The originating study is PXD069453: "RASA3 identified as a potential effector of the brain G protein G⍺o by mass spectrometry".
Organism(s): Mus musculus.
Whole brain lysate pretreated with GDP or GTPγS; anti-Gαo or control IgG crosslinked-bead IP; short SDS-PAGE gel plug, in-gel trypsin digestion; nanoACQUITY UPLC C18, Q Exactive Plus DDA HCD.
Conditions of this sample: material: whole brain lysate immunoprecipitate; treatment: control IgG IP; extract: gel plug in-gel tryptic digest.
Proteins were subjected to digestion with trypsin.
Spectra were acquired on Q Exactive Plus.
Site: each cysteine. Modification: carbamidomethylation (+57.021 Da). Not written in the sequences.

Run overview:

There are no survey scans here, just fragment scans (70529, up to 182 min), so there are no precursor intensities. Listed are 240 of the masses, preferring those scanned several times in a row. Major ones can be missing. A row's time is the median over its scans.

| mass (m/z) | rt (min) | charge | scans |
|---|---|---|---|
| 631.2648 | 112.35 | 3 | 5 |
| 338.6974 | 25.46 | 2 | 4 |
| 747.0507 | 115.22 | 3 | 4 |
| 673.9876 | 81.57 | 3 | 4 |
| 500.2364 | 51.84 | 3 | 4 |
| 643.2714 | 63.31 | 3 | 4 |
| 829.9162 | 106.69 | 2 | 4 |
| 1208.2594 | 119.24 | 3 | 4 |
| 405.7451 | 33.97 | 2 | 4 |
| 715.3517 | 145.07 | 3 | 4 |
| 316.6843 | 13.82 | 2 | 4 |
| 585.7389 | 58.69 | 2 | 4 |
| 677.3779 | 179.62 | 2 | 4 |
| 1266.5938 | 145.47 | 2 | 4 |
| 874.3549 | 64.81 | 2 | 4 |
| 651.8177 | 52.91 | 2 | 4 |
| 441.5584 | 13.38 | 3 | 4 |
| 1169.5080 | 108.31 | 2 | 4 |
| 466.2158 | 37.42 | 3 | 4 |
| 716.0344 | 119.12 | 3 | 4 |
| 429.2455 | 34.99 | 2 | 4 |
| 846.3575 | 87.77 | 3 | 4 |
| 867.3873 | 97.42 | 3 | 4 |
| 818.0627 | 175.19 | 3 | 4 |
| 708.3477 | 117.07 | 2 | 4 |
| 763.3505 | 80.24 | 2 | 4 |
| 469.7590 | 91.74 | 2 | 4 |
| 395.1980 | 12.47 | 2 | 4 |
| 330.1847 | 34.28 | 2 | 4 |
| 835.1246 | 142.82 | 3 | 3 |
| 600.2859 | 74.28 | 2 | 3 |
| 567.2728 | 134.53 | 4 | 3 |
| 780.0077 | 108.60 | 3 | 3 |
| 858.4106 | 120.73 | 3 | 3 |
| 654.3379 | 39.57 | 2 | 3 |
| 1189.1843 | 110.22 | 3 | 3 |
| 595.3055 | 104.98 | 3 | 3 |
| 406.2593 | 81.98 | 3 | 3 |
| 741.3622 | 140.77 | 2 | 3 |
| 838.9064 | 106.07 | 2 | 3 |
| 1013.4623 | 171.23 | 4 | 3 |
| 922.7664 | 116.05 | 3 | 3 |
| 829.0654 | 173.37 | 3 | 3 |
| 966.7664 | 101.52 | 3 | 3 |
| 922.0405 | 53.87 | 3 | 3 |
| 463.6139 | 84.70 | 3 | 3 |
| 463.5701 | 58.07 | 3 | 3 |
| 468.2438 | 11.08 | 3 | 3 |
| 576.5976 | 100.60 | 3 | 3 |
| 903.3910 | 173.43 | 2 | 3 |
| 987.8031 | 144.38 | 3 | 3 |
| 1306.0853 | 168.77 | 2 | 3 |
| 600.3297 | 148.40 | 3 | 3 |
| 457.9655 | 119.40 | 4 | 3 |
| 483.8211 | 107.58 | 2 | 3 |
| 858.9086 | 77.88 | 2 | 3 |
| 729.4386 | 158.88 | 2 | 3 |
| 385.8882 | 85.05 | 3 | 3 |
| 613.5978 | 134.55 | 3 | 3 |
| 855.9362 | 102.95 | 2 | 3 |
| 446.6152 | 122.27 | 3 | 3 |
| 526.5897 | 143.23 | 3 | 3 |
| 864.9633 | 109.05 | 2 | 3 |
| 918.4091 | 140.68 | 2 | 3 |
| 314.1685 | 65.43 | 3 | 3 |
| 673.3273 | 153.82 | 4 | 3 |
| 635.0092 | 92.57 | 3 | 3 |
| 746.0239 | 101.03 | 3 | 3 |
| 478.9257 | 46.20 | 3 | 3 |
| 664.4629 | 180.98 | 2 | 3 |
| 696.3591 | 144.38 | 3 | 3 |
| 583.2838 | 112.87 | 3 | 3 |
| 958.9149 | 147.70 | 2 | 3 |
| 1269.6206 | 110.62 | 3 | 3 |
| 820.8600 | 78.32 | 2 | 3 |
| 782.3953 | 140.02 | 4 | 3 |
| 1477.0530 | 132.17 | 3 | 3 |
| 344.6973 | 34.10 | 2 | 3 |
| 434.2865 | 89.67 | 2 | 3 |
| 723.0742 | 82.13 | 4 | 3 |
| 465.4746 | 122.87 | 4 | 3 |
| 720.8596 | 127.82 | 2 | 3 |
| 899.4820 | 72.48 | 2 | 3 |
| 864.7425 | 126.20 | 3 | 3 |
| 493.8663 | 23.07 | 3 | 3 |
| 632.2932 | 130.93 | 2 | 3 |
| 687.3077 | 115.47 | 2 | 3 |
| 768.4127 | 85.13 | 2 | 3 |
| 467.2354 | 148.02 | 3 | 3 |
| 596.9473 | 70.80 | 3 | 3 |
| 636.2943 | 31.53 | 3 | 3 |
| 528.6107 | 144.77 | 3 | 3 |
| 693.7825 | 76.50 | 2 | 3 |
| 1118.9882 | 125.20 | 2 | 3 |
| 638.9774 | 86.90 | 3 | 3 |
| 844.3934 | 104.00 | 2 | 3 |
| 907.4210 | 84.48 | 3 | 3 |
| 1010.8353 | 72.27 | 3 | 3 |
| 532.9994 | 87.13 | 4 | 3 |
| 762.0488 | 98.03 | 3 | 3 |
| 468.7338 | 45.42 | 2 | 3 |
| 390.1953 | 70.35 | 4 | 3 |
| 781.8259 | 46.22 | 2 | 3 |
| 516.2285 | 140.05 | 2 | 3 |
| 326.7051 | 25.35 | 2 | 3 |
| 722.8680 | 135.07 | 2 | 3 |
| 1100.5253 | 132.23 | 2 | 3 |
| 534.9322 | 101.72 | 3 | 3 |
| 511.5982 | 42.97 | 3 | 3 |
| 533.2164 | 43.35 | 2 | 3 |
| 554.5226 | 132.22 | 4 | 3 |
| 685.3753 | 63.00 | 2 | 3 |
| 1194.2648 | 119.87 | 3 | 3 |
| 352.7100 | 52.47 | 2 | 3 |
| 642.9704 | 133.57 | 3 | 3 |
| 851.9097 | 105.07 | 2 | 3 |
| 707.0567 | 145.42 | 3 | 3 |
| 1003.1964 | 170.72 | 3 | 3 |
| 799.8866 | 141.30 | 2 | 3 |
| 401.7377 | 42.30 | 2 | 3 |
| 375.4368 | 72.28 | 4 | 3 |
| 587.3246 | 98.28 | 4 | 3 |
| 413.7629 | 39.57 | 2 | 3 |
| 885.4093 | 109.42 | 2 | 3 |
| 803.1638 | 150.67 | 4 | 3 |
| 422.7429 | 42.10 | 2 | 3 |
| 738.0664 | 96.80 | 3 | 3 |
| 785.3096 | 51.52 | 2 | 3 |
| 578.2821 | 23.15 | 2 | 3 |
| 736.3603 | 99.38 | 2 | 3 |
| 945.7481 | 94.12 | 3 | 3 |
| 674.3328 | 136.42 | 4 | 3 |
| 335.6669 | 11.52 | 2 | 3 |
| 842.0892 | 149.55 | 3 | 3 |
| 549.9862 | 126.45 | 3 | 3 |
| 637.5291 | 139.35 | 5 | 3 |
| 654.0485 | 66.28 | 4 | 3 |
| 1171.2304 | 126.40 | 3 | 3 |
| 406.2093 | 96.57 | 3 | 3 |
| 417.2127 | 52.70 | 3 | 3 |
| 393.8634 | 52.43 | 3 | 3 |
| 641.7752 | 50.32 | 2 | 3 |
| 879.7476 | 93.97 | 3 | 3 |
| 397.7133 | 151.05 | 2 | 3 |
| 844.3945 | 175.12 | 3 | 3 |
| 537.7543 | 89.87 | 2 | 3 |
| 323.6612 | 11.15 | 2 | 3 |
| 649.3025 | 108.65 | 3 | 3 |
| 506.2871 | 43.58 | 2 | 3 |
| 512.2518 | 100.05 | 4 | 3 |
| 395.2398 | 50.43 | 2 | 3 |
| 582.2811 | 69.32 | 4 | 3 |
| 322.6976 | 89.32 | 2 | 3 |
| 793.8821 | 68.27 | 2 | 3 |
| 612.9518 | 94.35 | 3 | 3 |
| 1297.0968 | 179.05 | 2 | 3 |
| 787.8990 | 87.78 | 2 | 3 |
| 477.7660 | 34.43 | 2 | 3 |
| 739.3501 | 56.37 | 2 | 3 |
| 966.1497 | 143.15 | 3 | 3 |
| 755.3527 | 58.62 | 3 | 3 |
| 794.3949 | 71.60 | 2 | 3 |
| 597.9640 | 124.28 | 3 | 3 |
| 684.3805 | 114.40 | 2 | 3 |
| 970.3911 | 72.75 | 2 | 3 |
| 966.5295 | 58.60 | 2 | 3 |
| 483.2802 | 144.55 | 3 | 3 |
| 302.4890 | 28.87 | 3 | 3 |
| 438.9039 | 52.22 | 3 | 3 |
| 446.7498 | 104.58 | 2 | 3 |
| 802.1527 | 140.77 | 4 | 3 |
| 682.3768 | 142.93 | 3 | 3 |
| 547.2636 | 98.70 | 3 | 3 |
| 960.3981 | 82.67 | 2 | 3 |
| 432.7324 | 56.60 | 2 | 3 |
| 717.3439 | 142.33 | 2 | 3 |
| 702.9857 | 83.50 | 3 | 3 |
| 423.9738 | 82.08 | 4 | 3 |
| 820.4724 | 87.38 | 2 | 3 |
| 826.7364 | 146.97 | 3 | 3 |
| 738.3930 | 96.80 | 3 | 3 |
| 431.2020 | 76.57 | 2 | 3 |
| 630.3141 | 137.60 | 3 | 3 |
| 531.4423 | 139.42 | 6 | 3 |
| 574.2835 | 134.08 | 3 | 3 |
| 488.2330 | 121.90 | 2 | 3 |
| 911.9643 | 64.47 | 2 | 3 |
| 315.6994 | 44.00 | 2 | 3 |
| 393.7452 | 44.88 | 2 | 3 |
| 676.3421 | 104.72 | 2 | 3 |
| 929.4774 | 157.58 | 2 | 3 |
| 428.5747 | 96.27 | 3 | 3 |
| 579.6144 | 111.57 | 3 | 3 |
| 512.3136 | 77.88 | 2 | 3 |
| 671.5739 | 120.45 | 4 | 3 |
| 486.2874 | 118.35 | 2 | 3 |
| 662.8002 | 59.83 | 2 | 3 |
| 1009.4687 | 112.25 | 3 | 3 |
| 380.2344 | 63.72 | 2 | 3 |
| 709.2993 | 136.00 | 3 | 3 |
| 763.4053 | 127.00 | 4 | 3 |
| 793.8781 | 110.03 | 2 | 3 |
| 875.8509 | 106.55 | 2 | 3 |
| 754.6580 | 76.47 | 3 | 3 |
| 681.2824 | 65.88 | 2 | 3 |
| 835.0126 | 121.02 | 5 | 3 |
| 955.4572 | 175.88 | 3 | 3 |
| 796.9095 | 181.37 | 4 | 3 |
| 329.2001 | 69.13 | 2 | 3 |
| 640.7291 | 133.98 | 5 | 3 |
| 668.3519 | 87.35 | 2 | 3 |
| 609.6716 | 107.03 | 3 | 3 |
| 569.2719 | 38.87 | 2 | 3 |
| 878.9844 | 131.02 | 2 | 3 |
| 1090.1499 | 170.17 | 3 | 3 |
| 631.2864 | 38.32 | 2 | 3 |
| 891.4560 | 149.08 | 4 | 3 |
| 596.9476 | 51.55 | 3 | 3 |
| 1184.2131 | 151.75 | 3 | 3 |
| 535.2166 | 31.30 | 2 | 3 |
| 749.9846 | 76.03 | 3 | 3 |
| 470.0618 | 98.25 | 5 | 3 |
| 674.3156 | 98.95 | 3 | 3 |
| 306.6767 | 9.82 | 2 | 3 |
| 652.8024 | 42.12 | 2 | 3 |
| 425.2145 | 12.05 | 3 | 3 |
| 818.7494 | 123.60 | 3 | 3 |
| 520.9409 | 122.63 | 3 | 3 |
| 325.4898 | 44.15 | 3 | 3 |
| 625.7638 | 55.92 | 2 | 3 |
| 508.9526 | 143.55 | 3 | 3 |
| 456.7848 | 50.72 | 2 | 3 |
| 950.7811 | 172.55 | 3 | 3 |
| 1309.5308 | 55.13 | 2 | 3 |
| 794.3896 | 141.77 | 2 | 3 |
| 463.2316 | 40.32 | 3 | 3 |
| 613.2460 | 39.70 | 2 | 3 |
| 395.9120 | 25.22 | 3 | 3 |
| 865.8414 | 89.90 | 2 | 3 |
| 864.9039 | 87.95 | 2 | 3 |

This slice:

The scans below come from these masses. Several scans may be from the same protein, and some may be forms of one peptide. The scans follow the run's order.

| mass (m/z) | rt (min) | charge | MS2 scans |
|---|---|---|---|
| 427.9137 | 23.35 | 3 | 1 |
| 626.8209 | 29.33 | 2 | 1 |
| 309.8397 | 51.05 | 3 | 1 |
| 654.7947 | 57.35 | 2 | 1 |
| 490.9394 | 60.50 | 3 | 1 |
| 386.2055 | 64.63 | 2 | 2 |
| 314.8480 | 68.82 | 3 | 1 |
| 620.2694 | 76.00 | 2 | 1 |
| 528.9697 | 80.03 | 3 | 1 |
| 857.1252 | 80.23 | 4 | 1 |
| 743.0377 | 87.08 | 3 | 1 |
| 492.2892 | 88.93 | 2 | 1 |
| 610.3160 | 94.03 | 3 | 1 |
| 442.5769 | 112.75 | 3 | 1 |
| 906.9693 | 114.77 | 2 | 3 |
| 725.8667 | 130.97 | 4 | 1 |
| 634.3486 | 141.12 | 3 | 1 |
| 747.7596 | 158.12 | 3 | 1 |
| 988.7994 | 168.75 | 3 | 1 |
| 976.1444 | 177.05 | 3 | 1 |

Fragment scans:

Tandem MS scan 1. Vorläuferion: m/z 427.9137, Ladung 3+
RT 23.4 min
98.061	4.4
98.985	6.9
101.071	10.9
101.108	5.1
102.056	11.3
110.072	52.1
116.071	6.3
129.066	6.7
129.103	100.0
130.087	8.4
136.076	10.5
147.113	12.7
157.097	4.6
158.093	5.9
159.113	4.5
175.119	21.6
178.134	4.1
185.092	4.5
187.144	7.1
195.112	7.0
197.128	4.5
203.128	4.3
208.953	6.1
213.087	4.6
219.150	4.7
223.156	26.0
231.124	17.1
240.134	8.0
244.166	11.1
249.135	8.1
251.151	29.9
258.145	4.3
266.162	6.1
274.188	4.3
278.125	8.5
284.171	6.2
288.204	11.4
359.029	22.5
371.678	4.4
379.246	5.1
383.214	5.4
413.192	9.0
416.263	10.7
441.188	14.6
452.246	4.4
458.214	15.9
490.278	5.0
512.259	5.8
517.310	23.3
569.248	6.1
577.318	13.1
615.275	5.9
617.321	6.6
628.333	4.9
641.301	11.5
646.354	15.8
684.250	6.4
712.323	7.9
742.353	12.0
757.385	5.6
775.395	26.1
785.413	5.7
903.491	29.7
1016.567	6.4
First choice: KHLKEETQLR
Confidence in the match: 0.99
Source protein: Protein RUFY3 (Rufy3, Q9D394)
Peaks accounted for: Imm-H 110.072 | y7 903.491 | y6 775.395 | y4 517.310 | y1 175.119 | y5 646.354 | y9++ 577.318 | y2 288.204 | Imm-E 102.056 | Imm-Q 101.071 | y3 416.263 | b2-NH3 249.135 | y8 1016.567 | b2 266.162 | y1-NH3 158.093 | y6-H2O 757.385 | b6++ 383.214 | a1 101.108 | b3 379.246 | y7++ 452.246

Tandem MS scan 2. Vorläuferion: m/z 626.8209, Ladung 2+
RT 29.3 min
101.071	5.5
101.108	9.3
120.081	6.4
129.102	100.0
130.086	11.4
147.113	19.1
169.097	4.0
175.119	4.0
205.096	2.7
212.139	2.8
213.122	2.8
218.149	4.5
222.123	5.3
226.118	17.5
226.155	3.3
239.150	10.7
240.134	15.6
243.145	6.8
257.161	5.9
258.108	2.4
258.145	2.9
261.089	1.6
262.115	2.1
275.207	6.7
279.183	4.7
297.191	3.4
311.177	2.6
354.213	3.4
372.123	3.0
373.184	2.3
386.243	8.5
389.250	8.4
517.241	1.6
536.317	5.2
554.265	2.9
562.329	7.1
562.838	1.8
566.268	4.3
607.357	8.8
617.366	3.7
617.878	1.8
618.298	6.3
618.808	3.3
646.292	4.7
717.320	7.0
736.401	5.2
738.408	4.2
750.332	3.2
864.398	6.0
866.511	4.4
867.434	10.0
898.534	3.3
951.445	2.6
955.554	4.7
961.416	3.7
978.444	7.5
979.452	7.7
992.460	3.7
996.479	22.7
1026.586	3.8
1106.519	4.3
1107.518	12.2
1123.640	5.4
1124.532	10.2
First choice: KQEMEAFNKK
Confidence in the match: 0.99
Source protein: Spectrin beta chain (Sptbn2, Q68FG2)
Peaks accounted for: y1-H2O 129.102 | y8 996.479 | y1 147.113 | b2-NH3 240.134 | y9-NH3 1107.518 | y1-NH3 130.086 | b2-H2O 239.150 | y9 1124.532 | y7 867.434 | a1 101.108 | y5 607.357 | y3 389.250 | y8-NH3 979.452 | b8 978.444 | b6 717.320 | internal NK 243.145 | y2 275.207 | Imm-F 120.081 | precursor-NH3++ 618.298 | b7 864.398 | b2 257.161 | Imm-Q 101.071 | y4 536.317 | y6 736.401 | b5 646.292 | b9 1106.519 | b8-NH3 961.416 | y9-NH3++ 554.265 | internal QE 258.108 | internal EM 261.089 | b4 517.241
Apparently also in the isolation window: KPAGPSISKPAAK, 2+, precursor 626.37. Ions: y2 218.149 | b2 226.155 | b3 297.191 | b4 354.213 | b8 738.408 | b9 866.511 | y9 898.534 | y10 955.554 | y11 1026.586 | y12 1123.640

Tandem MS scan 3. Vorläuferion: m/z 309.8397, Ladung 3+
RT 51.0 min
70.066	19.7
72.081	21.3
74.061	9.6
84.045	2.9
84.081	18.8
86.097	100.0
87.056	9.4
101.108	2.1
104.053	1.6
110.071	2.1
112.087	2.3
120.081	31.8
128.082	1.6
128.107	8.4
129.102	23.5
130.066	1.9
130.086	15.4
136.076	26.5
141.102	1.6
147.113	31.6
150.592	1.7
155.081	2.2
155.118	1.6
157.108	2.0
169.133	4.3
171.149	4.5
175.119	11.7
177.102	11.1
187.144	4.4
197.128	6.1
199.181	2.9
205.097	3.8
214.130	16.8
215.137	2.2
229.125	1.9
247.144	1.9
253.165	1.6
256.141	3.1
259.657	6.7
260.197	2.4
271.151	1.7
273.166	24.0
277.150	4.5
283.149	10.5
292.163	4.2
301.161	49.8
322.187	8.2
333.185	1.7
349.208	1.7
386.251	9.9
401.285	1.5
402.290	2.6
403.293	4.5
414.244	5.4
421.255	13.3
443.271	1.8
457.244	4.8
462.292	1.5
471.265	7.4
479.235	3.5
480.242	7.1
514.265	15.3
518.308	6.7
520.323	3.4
First choice: RGSLGFYK
Confidence in the match: 0.98
Source protein: Spectrin beta chain (Sptbn2, Q68FG2)
Peaks accounted for: Imm-L/I 86.097 | b3 301.161 | Imm-F 120.081 | y1 147.113 | Imm-Y 136.076 | a3 273.166 | y1-H2O 129.102 | Imm-K-NH3 84.081 | b2 214.130 | y1-NH3 130.086 | y4 514.265 | internal GF-CO 177.102 | b3-H2O 283.149 | a4 386.251 | y1++ 74.061 | b5 471.265 | b4 414.244 | y3 457.244 | y2-H2O 292.163 | internal GF 205.097 | Imm-R-NH3 112.087 | Imm-K 101.108 | y3++ 229.125 | a5 443.271

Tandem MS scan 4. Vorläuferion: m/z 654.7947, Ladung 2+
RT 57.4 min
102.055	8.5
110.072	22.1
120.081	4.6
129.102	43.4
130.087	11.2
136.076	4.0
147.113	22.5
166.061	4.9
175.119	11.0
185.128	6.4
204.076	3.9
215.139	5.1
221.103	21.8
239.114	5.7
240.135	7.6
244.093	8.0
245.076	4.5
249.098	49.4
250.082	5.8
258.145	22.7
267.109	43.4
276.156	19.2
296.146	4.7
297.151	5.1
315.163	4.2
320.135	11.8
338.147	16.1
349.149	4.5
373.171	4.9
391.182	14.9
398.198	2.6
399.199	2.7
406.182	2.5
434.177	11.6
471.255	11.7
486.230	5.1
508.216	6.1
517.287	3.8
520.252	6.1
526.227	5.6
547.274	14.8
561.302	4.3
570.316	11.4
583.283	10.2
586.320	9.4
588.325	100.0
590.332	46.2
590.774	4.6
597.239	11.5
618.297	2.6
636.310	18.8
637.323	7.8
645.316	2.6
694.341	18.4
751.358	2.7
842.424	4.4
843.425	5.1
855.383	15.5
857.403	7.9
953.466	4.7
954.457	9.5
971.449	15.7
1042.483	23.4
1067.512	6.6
First choice: EHANYFGVDEK
Confidence in the match: 0.99
Source protein: Signal-induced proliferation-associated 1-like protein 3 (Sipa1l3, G3X9J0)
Peaks accounted for: b2-H2O 249.098 | b2 267.109 | y1-H2O 129.102 | y9 1042.483 | y2-H2O 258.145 | y1 147.113 | Imm-H 110.072 | y2 276.156 | y6 694.341 | b3 338.147 | y8 971.449 | y3 391.182 | y5 547.274 | b3-H2O 320.135 | b4-H2O 434.177 | b5-H2O 597.239 | y1-NH3 130.087 | a1 102.055 | y7 857.403 | b9-H2O++ 508.216 | a2 239.114 | y8++ 486.230 | y3-H2O 373.171 | Imm-F 120.081 | internal ANY 349.149 | internal DE 245.076 | Imm-Y 136.076

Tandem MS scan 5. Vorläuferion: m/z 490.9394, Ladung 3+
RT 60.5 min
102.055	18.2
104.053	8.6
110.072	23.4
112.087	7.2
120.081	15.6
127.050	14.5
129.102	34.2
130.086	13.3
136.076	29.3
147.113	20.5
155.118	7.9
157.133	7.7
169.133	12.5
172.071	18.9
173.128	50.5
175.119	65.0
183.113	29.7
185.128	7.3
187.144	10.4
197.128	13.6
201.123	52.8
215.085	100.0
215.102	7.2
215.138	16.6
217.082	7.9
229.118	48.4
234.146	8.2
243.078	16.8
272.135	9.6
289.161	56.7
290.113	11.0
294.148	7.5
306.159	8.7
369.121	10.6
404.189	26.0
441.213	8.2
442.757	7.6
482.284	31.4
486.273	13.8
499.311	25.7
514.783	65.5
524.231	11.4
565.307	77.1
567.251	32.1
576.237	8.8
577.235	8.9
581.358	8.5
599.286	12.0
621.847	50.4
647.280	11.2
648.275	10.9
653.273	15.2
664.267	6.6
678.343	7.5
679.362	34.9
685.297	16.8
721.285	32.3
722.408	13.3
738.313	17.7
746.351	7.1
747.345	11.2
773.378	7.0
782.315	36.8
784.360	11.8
First choice: LDLTGSGGTAVPARR
Confidence in the match: 0.99
Source protein: Heat shock 70 kDa protein 12A (Hspa12a, Q8K0U4)
Peaks accounted for: y12++ 565.307 | y11++ 514.783 | y1 175.119 | a2 201.123 | y13++ 621.847 | b2 229.118 | y14++ 679.362 | y4-NH3 482.284 | y4 499.311 | y10++ 486.273 | y9++ 442.757 | Imm-R-NH3 112.087

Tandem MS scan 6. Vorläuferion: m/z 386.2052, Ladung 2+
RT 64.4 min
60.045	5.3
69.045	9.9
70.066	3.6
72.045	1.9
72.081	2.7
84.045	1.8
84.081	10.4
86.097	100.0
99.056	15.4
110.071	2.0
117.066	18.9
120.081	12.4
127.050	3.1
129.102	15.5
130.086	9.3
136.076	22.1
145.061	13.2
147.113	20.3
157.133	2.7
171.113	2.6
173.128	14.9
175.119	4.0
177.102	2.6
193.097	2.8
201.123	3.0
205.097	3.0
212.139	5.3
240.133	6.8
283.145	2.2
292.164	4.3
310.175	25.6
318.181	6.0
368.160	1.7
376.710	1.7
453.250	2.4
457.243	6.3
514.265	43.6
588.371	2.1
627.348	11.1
Against scan 3, this peptide measures about 156.10 Da lighter. The peaks in common include scan 3's y1, y3 and y4. Shifted by that mass: scan 3's b3 to 145.061 (b2 here).
First choice: GSLGFYK
Confidence in the match: 0.99
Source protein: Spectrin beta chain (Sptbn2, Q68FG2)
Peaks accounted for: Imm-L/I 86.097 | y4 514.265 | y2 310.175 | Imm-Y 136.076 | y1 147.113 | a2 117.066 | y1-H2O 129.102 | internal SL-CO 173.128 | b2 145.061 | Imm-F 120.081 | y5 627.348 | Imm-K-NH3 84.081 | y1-NH3 130.086 | b3-H2O 240.133 | y3 457.243 | internal LGF 318.181 | Imm-S 60.045 | y2-H2O 292.164 | b2-H2O 127.050 | internal SL 201.123 | internal GF 205.097 | internal LG 171.113 | internal GF-CO 177.102 | internal GFY 368.160

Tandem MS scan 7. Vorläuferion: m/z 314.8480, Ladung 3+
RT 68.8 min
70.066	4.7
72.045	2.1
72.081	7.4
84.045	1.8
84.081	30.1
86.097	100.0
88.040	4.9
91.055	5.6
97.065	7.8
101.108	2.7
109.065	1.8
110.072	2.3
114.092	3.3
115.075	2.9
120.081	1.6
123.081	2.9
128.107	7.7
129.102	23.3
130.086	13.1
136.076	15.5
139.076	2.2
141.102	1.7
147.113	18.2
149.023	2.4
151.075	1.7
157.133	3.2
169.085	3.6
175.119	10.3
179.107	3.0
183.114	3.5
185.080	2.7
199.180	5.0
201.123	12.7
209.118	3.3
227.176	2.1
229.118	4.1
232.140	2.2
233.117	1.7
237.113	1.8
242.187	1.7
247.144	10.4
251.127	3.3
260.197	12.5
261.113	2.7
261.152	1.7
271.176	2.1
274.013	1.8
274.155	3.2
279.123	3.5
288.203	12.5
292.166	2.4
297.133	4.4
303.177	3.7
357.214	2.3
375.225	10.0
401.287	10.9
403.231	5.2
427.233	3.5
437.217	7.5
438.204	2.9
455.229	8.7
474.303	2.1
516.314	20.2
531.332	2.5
First choice: KYYLDLK
Confidence in the match: 0.98
Source protein: Transcriptional regulator protein Pur-beta (Purb, O35295) (or a close relative)
Peaks accounted for: Imm-L/I 86.097 | Imm-K-NH3 84.081 | y1-H2O 129.102 | y1 147.113 | Imm-Y 136.076 | y1-NH3 130.086 | internal LD-CO 201.123 | y2 260.197 | y3 375.225 | b3 455.229 | b3-H2O 437.217 | Imm-D 88.040 | internal LD 229.118 | a3 427.233 | b2-H2O 274.155 | b3-NH3 438.204 | a1 101.108 | b2 292.166 | y3-H2O 357.214 | y2-H2O 242.187

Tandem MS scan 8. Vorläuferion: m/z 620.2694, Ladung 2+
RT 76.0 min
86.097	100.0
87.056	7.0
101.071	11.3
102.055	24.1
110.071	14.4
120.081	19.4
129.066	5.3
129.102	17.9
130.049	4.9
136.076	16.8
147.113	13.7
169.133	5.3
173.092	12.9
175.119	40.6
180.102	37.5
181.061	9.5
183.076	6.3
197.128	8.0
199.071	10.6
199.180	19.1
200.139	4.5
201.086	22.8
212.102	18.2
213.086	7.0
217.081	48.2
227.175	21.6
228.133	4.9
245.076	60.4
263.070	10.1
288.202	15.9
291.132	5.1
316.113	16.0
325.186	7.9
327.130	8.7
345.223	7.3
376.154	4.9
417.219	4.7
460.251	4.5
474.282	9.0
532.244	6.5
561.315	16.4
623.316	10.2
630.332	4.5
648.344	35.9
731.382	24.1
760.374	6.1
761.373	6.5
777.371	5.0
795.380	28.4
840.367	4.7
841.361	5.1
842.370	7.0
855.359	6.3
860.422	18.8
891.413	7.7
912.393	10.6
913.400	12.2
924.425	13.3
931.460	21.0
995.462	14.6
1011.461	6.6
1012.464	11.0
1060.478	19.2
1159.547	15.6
First choice: DEAEM[Oxidation]SSWLR
Confidence in the match: 0.99
Source protein: Spectrin beta chain (Sptbn2, Q68FG2)
Peaks accounted for: Imm-L/I 86.097 | b2 245.076 | a2 217.081 | y1 175.119 | y5 648.344 | y6 795.380 | Imm-E 102.055 | y6-CH4SO 731.382 | internal EA 201.086 | y8-CH4SO 931.460 | y7-CH4SO 860.422 | y4 561.315 | b3 316.113 | y2 288.202 | y8 995.462 | y7 924.425 | internal EA-CO 173.092 | y3 474.282 | internal EA-H2O 183.076 | y6-H2O 777.371 | y5-H2O 630.332
Apparently also in the isolation window: IM[Oxidation]DPNIVGNEHYDVAR, 3+, precursor 620.30. Ions: y3 345.223 | b3 376.154 | y4 460.251 | y5 623.316 | y6 760.374 | y9 1060.478 | y10 1159.547

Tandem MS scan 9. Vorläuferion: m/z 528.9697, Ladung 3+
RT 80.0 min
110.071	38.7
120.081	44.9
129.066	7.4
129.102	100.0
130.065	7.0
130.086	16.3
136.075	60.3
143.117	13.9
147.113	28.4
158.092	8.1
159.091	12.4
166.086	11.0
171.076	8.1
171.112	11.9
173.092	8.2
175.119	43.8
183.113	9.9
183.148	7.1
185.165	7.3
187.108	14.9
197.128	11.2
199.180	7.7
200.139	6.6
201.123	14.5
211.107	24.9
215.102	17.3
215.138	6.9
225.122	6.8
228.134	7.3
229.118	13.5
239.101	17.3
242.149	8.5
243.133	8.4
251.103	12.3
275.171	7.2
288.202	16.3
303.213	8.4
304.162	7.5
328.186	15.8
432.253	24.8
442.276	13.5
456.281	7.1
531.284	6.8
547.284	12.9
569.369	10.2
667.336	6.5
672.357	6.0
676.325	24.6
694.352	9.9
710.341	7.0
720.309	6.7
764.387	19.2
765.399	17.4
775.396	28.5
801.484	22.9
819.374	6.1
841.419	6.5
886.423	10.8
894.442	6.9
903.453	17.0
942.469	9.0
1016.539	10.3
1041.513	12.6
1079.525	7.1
First choice: LKDVLLQVEDERK
Confidence in the match: 0.75
Not ruled out: other (confidence 0.25)
Peaks accounted for: y1-H2O 129.102 | y6 775.396 | y1 147.113 | y3 432.253 | y5 676.325 | y7 903.453 | y1-NH3 130.086 | internal DVL 328.186 | y4 547.284 | y7-NH3 886.423 | y8 1016.539 | b5 569.369 | y2 303.213 | b4 456.281 | y11++ 672.357

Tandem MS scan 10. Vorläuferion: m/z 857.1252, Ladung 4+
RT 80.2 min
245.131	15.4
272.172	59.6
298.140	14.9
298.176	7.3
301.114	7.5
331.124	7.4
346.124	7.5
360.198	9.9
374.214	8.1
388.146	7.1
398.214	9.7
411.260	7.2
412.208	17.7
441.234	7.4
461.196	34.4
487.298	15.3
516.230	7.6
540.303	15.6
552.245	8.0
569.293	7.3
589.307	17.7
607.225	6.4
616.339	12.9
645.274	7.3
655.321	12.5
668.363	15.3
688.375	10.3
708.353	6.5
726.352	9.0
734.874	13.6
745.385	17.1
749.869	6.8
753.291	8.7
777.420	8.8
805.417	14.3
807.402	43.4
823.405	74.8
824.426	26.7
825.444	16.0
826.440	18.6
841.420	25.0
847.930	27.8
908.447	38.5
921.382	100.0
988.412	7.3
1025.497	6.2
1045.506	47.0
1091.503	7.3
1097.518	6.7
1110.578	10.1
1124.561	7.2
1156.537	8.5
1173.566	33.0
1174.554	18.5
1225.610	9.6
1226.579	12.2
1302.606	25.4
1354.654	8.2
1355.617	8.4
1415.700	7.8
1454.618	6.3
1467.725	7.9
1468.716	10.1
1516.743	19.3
First choice: unassigned

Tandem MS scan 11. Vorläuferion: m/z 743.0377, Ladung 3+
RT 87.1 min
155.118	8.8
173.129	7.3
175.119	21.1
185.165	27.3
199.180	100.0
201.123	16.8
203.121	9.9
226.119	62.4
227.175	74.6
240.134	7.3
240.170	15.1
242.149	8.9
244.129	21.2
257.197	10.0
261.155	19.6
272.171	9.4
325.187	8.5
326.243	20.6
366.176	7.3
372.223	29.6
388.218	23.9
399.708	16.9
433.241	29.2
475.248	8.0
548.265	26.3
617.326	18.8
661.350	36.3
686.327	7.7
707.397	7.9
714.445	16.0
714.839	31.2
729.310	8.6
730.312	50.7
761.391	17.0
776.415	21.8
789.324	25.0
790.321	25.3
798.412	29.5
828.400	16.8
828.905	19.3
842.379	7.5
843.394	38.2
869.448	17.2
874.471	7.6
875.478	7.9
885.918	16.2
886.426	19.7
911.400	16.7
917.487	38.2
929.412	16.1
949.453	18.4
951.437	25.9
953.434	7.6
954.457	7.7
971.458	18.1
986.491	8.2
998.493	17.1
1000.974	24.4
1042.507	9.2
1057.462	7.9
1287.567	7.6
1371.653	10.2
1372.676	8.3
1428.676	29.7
First choice: LIVMDNLGPEQERDTGSPQK
Confidence in the match: 0.90
Source protein: a variant or close relative of Signal-induced proliferation-associated 1-like protein 3 (Sipa1l3, G3X9J0)
Peaks accounted for: a2 199.180 | b2 227.175 | y13++ 714.839 | y13 1428.676 | y3 372.223 | y17++ 951.437 | y18++ 1000.974 | b3 326.243 | y16++ iso1 886.426 | y15++ iso1 828.905 | y6 617.326 | y15++ 828.400 | y16++ 885.918 | y12 1371.653 | y12++ 686.327

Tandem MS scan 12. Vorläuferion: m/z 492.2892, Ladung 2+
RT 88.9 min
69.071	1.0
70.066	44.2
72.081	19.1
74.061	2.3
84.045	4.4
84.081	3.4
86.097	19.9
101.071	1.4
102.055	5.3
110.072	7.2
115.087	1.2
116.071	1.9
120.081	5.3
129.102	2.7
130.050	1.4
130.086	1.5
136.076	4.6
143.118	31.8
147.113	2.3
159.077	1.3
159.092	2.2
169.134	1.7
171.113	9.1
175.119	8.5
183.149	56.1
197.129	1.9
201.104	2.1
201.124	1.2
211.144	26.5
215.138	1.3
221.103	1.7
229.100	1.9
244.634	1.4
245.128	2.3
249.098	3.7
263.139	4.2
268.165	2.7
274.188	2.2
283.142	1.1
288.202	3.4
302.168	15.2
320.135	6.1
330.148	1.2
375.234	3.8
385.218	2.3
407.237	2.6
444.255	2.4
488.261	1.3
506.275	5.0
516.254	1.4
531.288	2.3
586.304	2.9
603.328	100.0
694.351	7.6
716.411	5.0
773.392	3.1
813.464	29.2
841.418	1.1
First choice: AVPLPMTVR
Confidence in the match: 0.99
Source protein: Phytanoyl-CoA hydroxylase-interacting protein-like (Phyhipl, Q8BGT8) (or a close relative)
Peaks accounted for: y5 603.328 | internal PL-CO 183.149 | Imm-P 70.066 | a2 143.118 | y7 813.464 | internal PL 211.144 | Imm-L/I 86.097 | Imm-V 72.081 | y5++ 302.168 | b2 171.113 | y1 175.119 | y6 716.411 | y4 506.275 | y3 375.234 | y5-NH3 586.304 | b3 268.165 | y7++ 407.237 | Imm-T 74.061 | y4-NH3++ 245.128 | y2 274.188 | internal PM-CO 201.104 | internal VP 197.129 | internal PM 229.100 | internal VP-CO 169.134 | y4-H2O++ 244.634 | y4-H2O 488.261 | internal PMT 330.148 | internal TV 201.124

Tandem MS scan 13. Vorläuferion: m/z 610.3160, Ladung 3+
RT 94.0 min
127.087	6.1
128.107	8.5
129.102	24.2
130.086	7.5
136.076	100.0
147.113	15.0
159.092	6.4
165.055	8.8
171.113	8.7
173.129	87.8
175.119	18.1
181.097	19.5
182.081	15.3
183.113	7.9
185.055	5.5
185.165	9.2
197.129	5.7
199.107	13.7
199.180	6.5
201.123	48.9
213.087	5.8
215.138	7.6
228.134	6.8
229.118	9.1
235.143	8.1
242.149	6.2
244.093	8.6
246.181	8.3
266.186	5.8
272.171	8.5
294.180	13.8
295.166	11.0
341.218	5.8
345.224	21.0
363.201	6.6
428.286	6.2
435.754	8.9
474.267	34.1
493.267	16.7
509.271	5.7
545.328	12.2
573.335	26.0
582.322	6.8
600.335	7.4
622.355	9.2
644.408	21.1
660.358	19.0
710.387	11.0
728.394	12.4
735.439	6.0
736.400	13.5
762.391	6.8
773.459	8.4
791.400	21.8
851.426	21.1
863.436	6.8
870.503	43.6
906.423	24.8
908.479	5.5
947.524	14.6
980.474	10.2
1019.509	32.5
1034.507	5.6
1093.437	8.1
First choice: AMTM[Oxidation]PPVSQPEGSIVLR
Confidence in the match: 0.55
Not ruled out: AM[Oxidation]TMPPVSQPEGSIVLR (confidence 0.35)
The site of the modification is ambiguous.
Source protein: Spectrin beta chain (Sptbn2, Q68FG2)
Peaks accounted for (first sequence): y8 870.503 | y6 644.408 | y1 175.119 | y8++ 435.754 | y14+++ 509.271

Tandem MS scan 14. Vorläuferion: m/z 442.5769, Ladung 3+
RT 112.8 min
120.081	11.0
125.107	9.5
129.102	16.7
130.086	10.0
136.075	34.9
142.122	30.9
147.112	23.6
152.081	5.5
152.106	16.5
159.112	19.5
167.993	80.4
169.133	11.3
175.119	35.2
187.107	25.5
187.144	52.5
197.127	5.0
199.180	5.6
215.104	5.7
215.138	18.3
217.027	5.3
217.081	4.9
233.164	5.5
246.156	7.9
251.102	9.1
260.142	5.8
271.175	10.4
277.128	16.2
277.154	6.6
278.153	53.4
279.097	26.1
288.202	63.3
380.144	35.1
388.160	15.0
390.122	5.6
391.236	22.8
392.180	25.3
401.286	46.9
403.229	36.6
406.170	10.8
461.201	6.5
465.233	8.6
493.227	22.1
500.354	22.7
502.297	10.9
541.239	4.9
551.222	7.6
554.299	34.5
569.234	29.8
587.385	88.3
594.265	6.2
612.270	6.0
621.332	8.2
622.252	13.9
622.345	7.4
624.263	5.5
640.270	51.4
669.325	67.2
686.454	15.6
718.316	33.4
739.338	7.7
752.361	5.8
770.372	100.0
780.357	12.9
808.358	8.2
First choice: not identified

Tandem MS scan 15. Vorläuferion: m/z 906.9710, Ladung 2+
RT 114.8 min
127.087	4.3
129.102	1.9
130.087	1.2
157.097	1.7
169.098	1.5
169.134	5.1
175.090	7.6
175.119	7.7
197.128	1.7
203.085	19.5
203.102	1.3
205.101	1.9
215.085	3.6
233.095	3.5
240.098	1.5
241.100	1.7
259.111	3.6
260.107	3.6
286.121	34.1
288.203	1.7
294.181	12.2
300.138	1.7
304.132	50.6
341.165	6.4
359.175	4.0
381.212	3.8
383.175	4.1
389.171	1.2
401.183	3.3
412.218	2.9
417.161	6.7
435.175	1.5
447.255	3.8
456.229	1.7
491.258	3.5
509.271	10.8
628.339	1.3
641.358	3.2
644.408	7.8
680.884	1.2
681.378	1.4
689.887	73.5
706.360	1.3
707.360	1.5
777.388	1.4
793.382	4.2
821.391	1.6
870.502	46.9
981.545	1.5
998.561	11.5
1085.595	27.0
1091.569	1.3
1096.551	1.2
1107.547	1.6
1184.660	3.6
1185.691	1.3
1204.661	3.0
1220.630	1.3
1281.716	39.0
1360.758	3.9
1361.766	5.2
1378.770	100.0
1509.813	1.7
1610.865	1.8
First choice: AMTMPPVSQPEGSIVLR
Confidence in the match: 0.99
Source protein: Spectrin beta chain (Sptbn2, Q68FG2)
Peaks accounted for: y13 1378.770 | y13++ 689.887 | b3 304.132 | y8 870.502 | y12 1281.716 | b3-H2O 286.121 | y10 1085.595 | b2 203.085 | internal PPV 294.181 | y9 998.561 | internal PPVSQ 509.271 | y6 644.408 | y1 175.119 | a2 175.090 | b4-H2O 417.161 | y13-H2O iso1 1361.766 | internal PV-CO 169.134 | y13-H2O 1360.758 | internal PPVS 381.212 | y11 1184.660 | internal MT-H2O 215.085 | internal MT 233.095 | y12++ 641.358 | internal PVSQ 412.218 | internal MT-CO 205.101 | y15 1610.865 | y2 288.203 | y14 1509.813 | internal PV 197.128 | b4 435.175 | y13-NH3++ 681.378 | y13-H2O++ 680.884

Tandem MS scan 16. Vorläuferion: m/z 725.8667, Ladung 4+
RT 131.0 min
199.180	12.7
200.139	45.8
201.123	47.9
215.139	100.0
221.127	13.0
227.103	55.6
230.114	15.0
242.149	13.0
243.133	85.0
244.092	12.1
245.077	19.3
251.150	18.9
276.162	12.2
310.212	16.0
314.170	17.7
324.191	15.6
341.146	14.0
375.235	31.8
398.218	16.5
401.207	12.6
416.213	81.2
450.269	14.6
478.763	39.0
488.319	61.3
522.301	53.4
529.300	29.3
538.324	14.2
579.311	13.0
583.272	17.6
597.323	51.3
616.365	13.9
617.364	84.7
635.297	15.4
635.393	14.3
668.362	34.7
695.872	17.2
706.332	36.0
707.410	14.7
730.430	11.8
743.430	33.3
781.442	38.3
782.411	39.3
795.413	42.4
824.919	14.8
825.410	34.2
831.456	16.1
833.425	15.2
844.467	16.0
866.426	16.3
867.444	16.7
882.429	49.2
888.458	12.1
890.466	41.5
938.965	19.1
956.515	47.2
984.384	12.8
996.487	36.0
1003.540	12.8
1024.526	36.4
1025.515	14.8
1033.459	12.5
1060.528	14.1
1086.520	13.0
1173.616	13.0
First choice: LEAKPELQDLDEEFRENNIEIVTR
Confidence in the match: 0.90
Source protein: WASH complex subunit 5 (Washc5, Q8C2E7)
Peaks accounted for: a2 215.139 | b2 243.133 | y5 617.364 | y4 488.319 | y14++ 882.429 | b7 781.442 | b9 1024.526 | y16++ 996.487 | b6 668.362 | y3 375.235 | y15++ 938.965 | b3 314.170 | internal PELQD 583.272 | y11++ 695.872 | y13++ 824.919 | y17++ 1060.528 | y2 276.162

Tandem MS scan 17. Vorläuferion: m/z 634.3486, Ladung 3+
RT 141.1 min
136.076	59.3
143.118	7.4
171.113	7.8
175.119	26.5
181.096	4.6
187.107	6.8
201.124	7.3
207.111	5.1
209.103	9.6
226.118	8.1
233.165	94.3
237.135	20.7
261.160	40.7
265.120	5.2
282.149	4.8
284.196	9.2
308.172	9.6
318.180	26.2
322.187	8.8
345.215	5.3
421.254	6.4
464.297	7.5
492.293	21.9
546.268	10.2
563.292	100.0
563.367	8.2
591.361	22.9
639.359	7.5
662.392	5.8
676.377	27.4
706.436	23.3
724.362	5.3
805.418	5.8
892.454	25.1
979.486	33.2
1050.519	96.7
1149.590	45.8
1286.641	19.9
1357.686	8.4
First choice: LFGILAHVASSELPQYR
Confidence in the match: 0.99
Source protein: Leucine-rich repeat-containing protein 49 (Lrrc49, Q91YK0)
Peaks accounted for: y4 563.292 | y9 1050.519 | a2 233.165 | Imm-Y 136.076 | y10 1149.590 | b2 261.160 | y8 979.486 | y5 676.377 | y1 175.119 | b3 318.180 | y7 892.454 | internal HV 237.135 | y11 1286.641 | y4-NH3 546.268 | internal AH 209.103 | internal AHV 308.172 | internal GIL 284.196 | internal LAH 322.187 | y12 1357.686 | internal PQ 226.118 | internal GI 171.113 | internal GI-CO 143.118 | internal LAHV 421.254 | y6 805.418 | y4++ 282.149

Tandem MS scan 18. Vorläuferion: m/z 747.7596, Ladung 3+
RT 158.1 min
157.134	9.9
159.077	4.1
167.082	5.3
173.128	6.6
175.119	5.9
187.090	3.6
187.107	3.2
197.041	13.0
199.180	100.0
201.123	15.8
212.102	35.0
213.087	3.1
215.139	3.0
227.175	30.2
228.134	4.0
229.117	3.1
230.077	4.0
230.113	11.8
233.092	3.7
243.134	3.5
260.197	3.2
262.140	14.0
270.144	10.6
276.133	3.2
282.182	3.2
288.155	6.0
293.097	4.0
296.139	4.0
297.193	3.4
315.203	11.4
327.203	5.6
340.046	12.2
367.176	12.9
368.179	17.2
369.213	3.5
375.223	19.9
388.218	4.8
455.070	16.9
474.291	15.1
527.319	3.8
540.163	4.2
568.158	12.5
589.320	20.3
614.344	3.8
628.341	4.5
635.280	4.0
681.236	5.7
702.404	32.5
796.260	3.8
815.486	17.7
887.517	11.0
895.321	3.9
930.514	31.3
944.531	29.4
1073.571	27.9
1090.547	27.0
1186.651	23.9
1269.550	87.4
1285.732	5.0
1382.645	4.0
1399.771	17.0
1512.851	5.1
First choice: ASAISVTVLNVIEGPVFRPGSK
Confidence in the match: 0.90
Source protein: Desmoglein-1 (DSG1, Q02413, Homo sapiens), a common contaminant
Peaks accounted for: b3-H2O 212.102 | y9 944.531 | y10 1073.571 | y11 1186.651 | y13 1399.771 | b3 230.113 | y8 887.517 | internal SVT-H2O 270.144 | internal SVT 288.155 | internal VLN 327.203 | y14 1512.851 | y12 1285.732 | y4 388.218 | b2 159.077

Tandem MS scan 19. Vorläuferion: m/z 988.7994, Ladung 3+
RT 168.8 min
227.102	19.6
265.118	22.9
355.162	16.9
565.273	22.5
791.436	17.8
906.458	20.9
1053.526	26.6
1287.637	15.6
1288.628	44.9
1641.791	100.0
First choice: EYGSTSSIDVQGVPEQSFFDILNEFR
Confidence in the match: 0.60
Not ruled out: other (confidence 0.40)
Source protein: Signal-induced proliferation-associated 1-like protein 3 (Sipa1l3, G3X9J0), if the peptide is right
Peaks accounted for: y13 1641.791 | y8 1053.526 | a2 265.118 | y4 565.273 | y7 906.458 | internal PE 227.102 | y6 791.436 | internal PEQ 355.162 | y10 1287.637

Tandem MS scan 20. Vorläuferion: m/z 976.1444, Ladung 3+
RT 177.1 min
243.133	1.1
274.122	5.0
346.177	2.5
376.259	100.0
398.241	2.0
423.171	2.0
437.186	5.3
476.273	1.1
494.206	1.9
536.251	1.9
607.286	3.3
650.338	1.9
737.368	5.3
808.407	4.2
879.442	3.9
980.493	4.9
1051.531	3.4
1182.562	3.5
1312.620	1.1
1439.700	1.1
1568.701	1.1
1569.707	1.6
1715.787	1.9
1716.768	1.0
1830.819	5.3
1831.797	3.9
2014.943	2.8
First choice: unassigned

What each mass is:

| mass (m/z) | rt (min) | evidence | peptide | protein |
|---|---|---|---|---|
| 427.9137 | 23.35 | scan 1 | KHLKEETQLR | Rufy3 |
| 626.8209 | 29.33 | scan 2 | KQEMEAFNKK | Sptbn2 |
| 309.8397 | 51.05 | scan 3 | RGSLGFYK | Sptbn2 |
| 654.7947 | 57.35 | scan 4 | EHANYFGVDEK | Sipa1l3 |
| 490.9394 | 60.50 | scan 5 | LDLTGSGGTAVPARR | Hspa12a |
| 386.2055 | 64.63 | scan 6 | GSLGFYK | Sptbn2 |
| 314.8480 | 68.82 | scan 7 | KYYLDLK | Purb (or a close relative) |
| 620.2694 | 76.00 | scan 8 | DEAEM[Oxidation]SSWLR | Sptbn2 |
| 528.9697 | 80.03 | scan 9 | LKDVLLQVEDERK (uncertain) | - |
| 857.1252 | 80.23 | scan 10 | not assigned | - |
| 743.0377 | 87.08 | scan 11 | LIVMDNLGPEQERDTGSPQK | a variant or close relative of Sipa1l3 |
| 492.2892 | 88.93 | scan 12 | AVPLPMTVR | Phyhipl (or a close relative) |
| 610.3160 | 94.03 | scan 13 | AMTM[Oxidation]PPVSQPEGSIVLR (site uncertain) | Sptbn2 |
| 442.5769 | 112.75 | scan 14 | not assigned | - |
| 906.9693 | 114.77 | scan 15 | AMTMPPVSQPEGSIVLR | Sptbn2 |
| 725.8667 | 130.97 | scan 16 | LEAKPELQDLDEEFRENNIEIVTR | Washc5 |
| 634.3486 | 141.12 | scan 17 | LFGILAHVASSELPQYR | Lrrc49 |
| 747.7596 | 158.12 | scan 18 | ASAISVTVLNVIEGPVFRPGSK | DSG1 of Homo sapiens, a contaminant |
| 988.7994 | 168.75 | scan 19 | EYGSTSSIDVQGVPEQSFFDILNEFR (uncertain) | Sipa1l3, if the peptide is right |
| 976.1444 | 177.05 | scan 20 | not assigned | - |

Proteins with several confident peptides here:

- Scans 2, 3, 6, 8, 13 and 15: 5 peptides of Spectrin beta chain (Sptbn2, Q68FG2). These scans cover residues 2228-2237, 2252-2259, 2312-2321 and 2352-2368 of its 2388 residues.
- Scans 4 and 11: 2 peptides of Signal-induced proliferation-associated 1-like protein 3 (Sipa1l3, G3X9J0) or of its close relatives. Scan 19 may belong here too.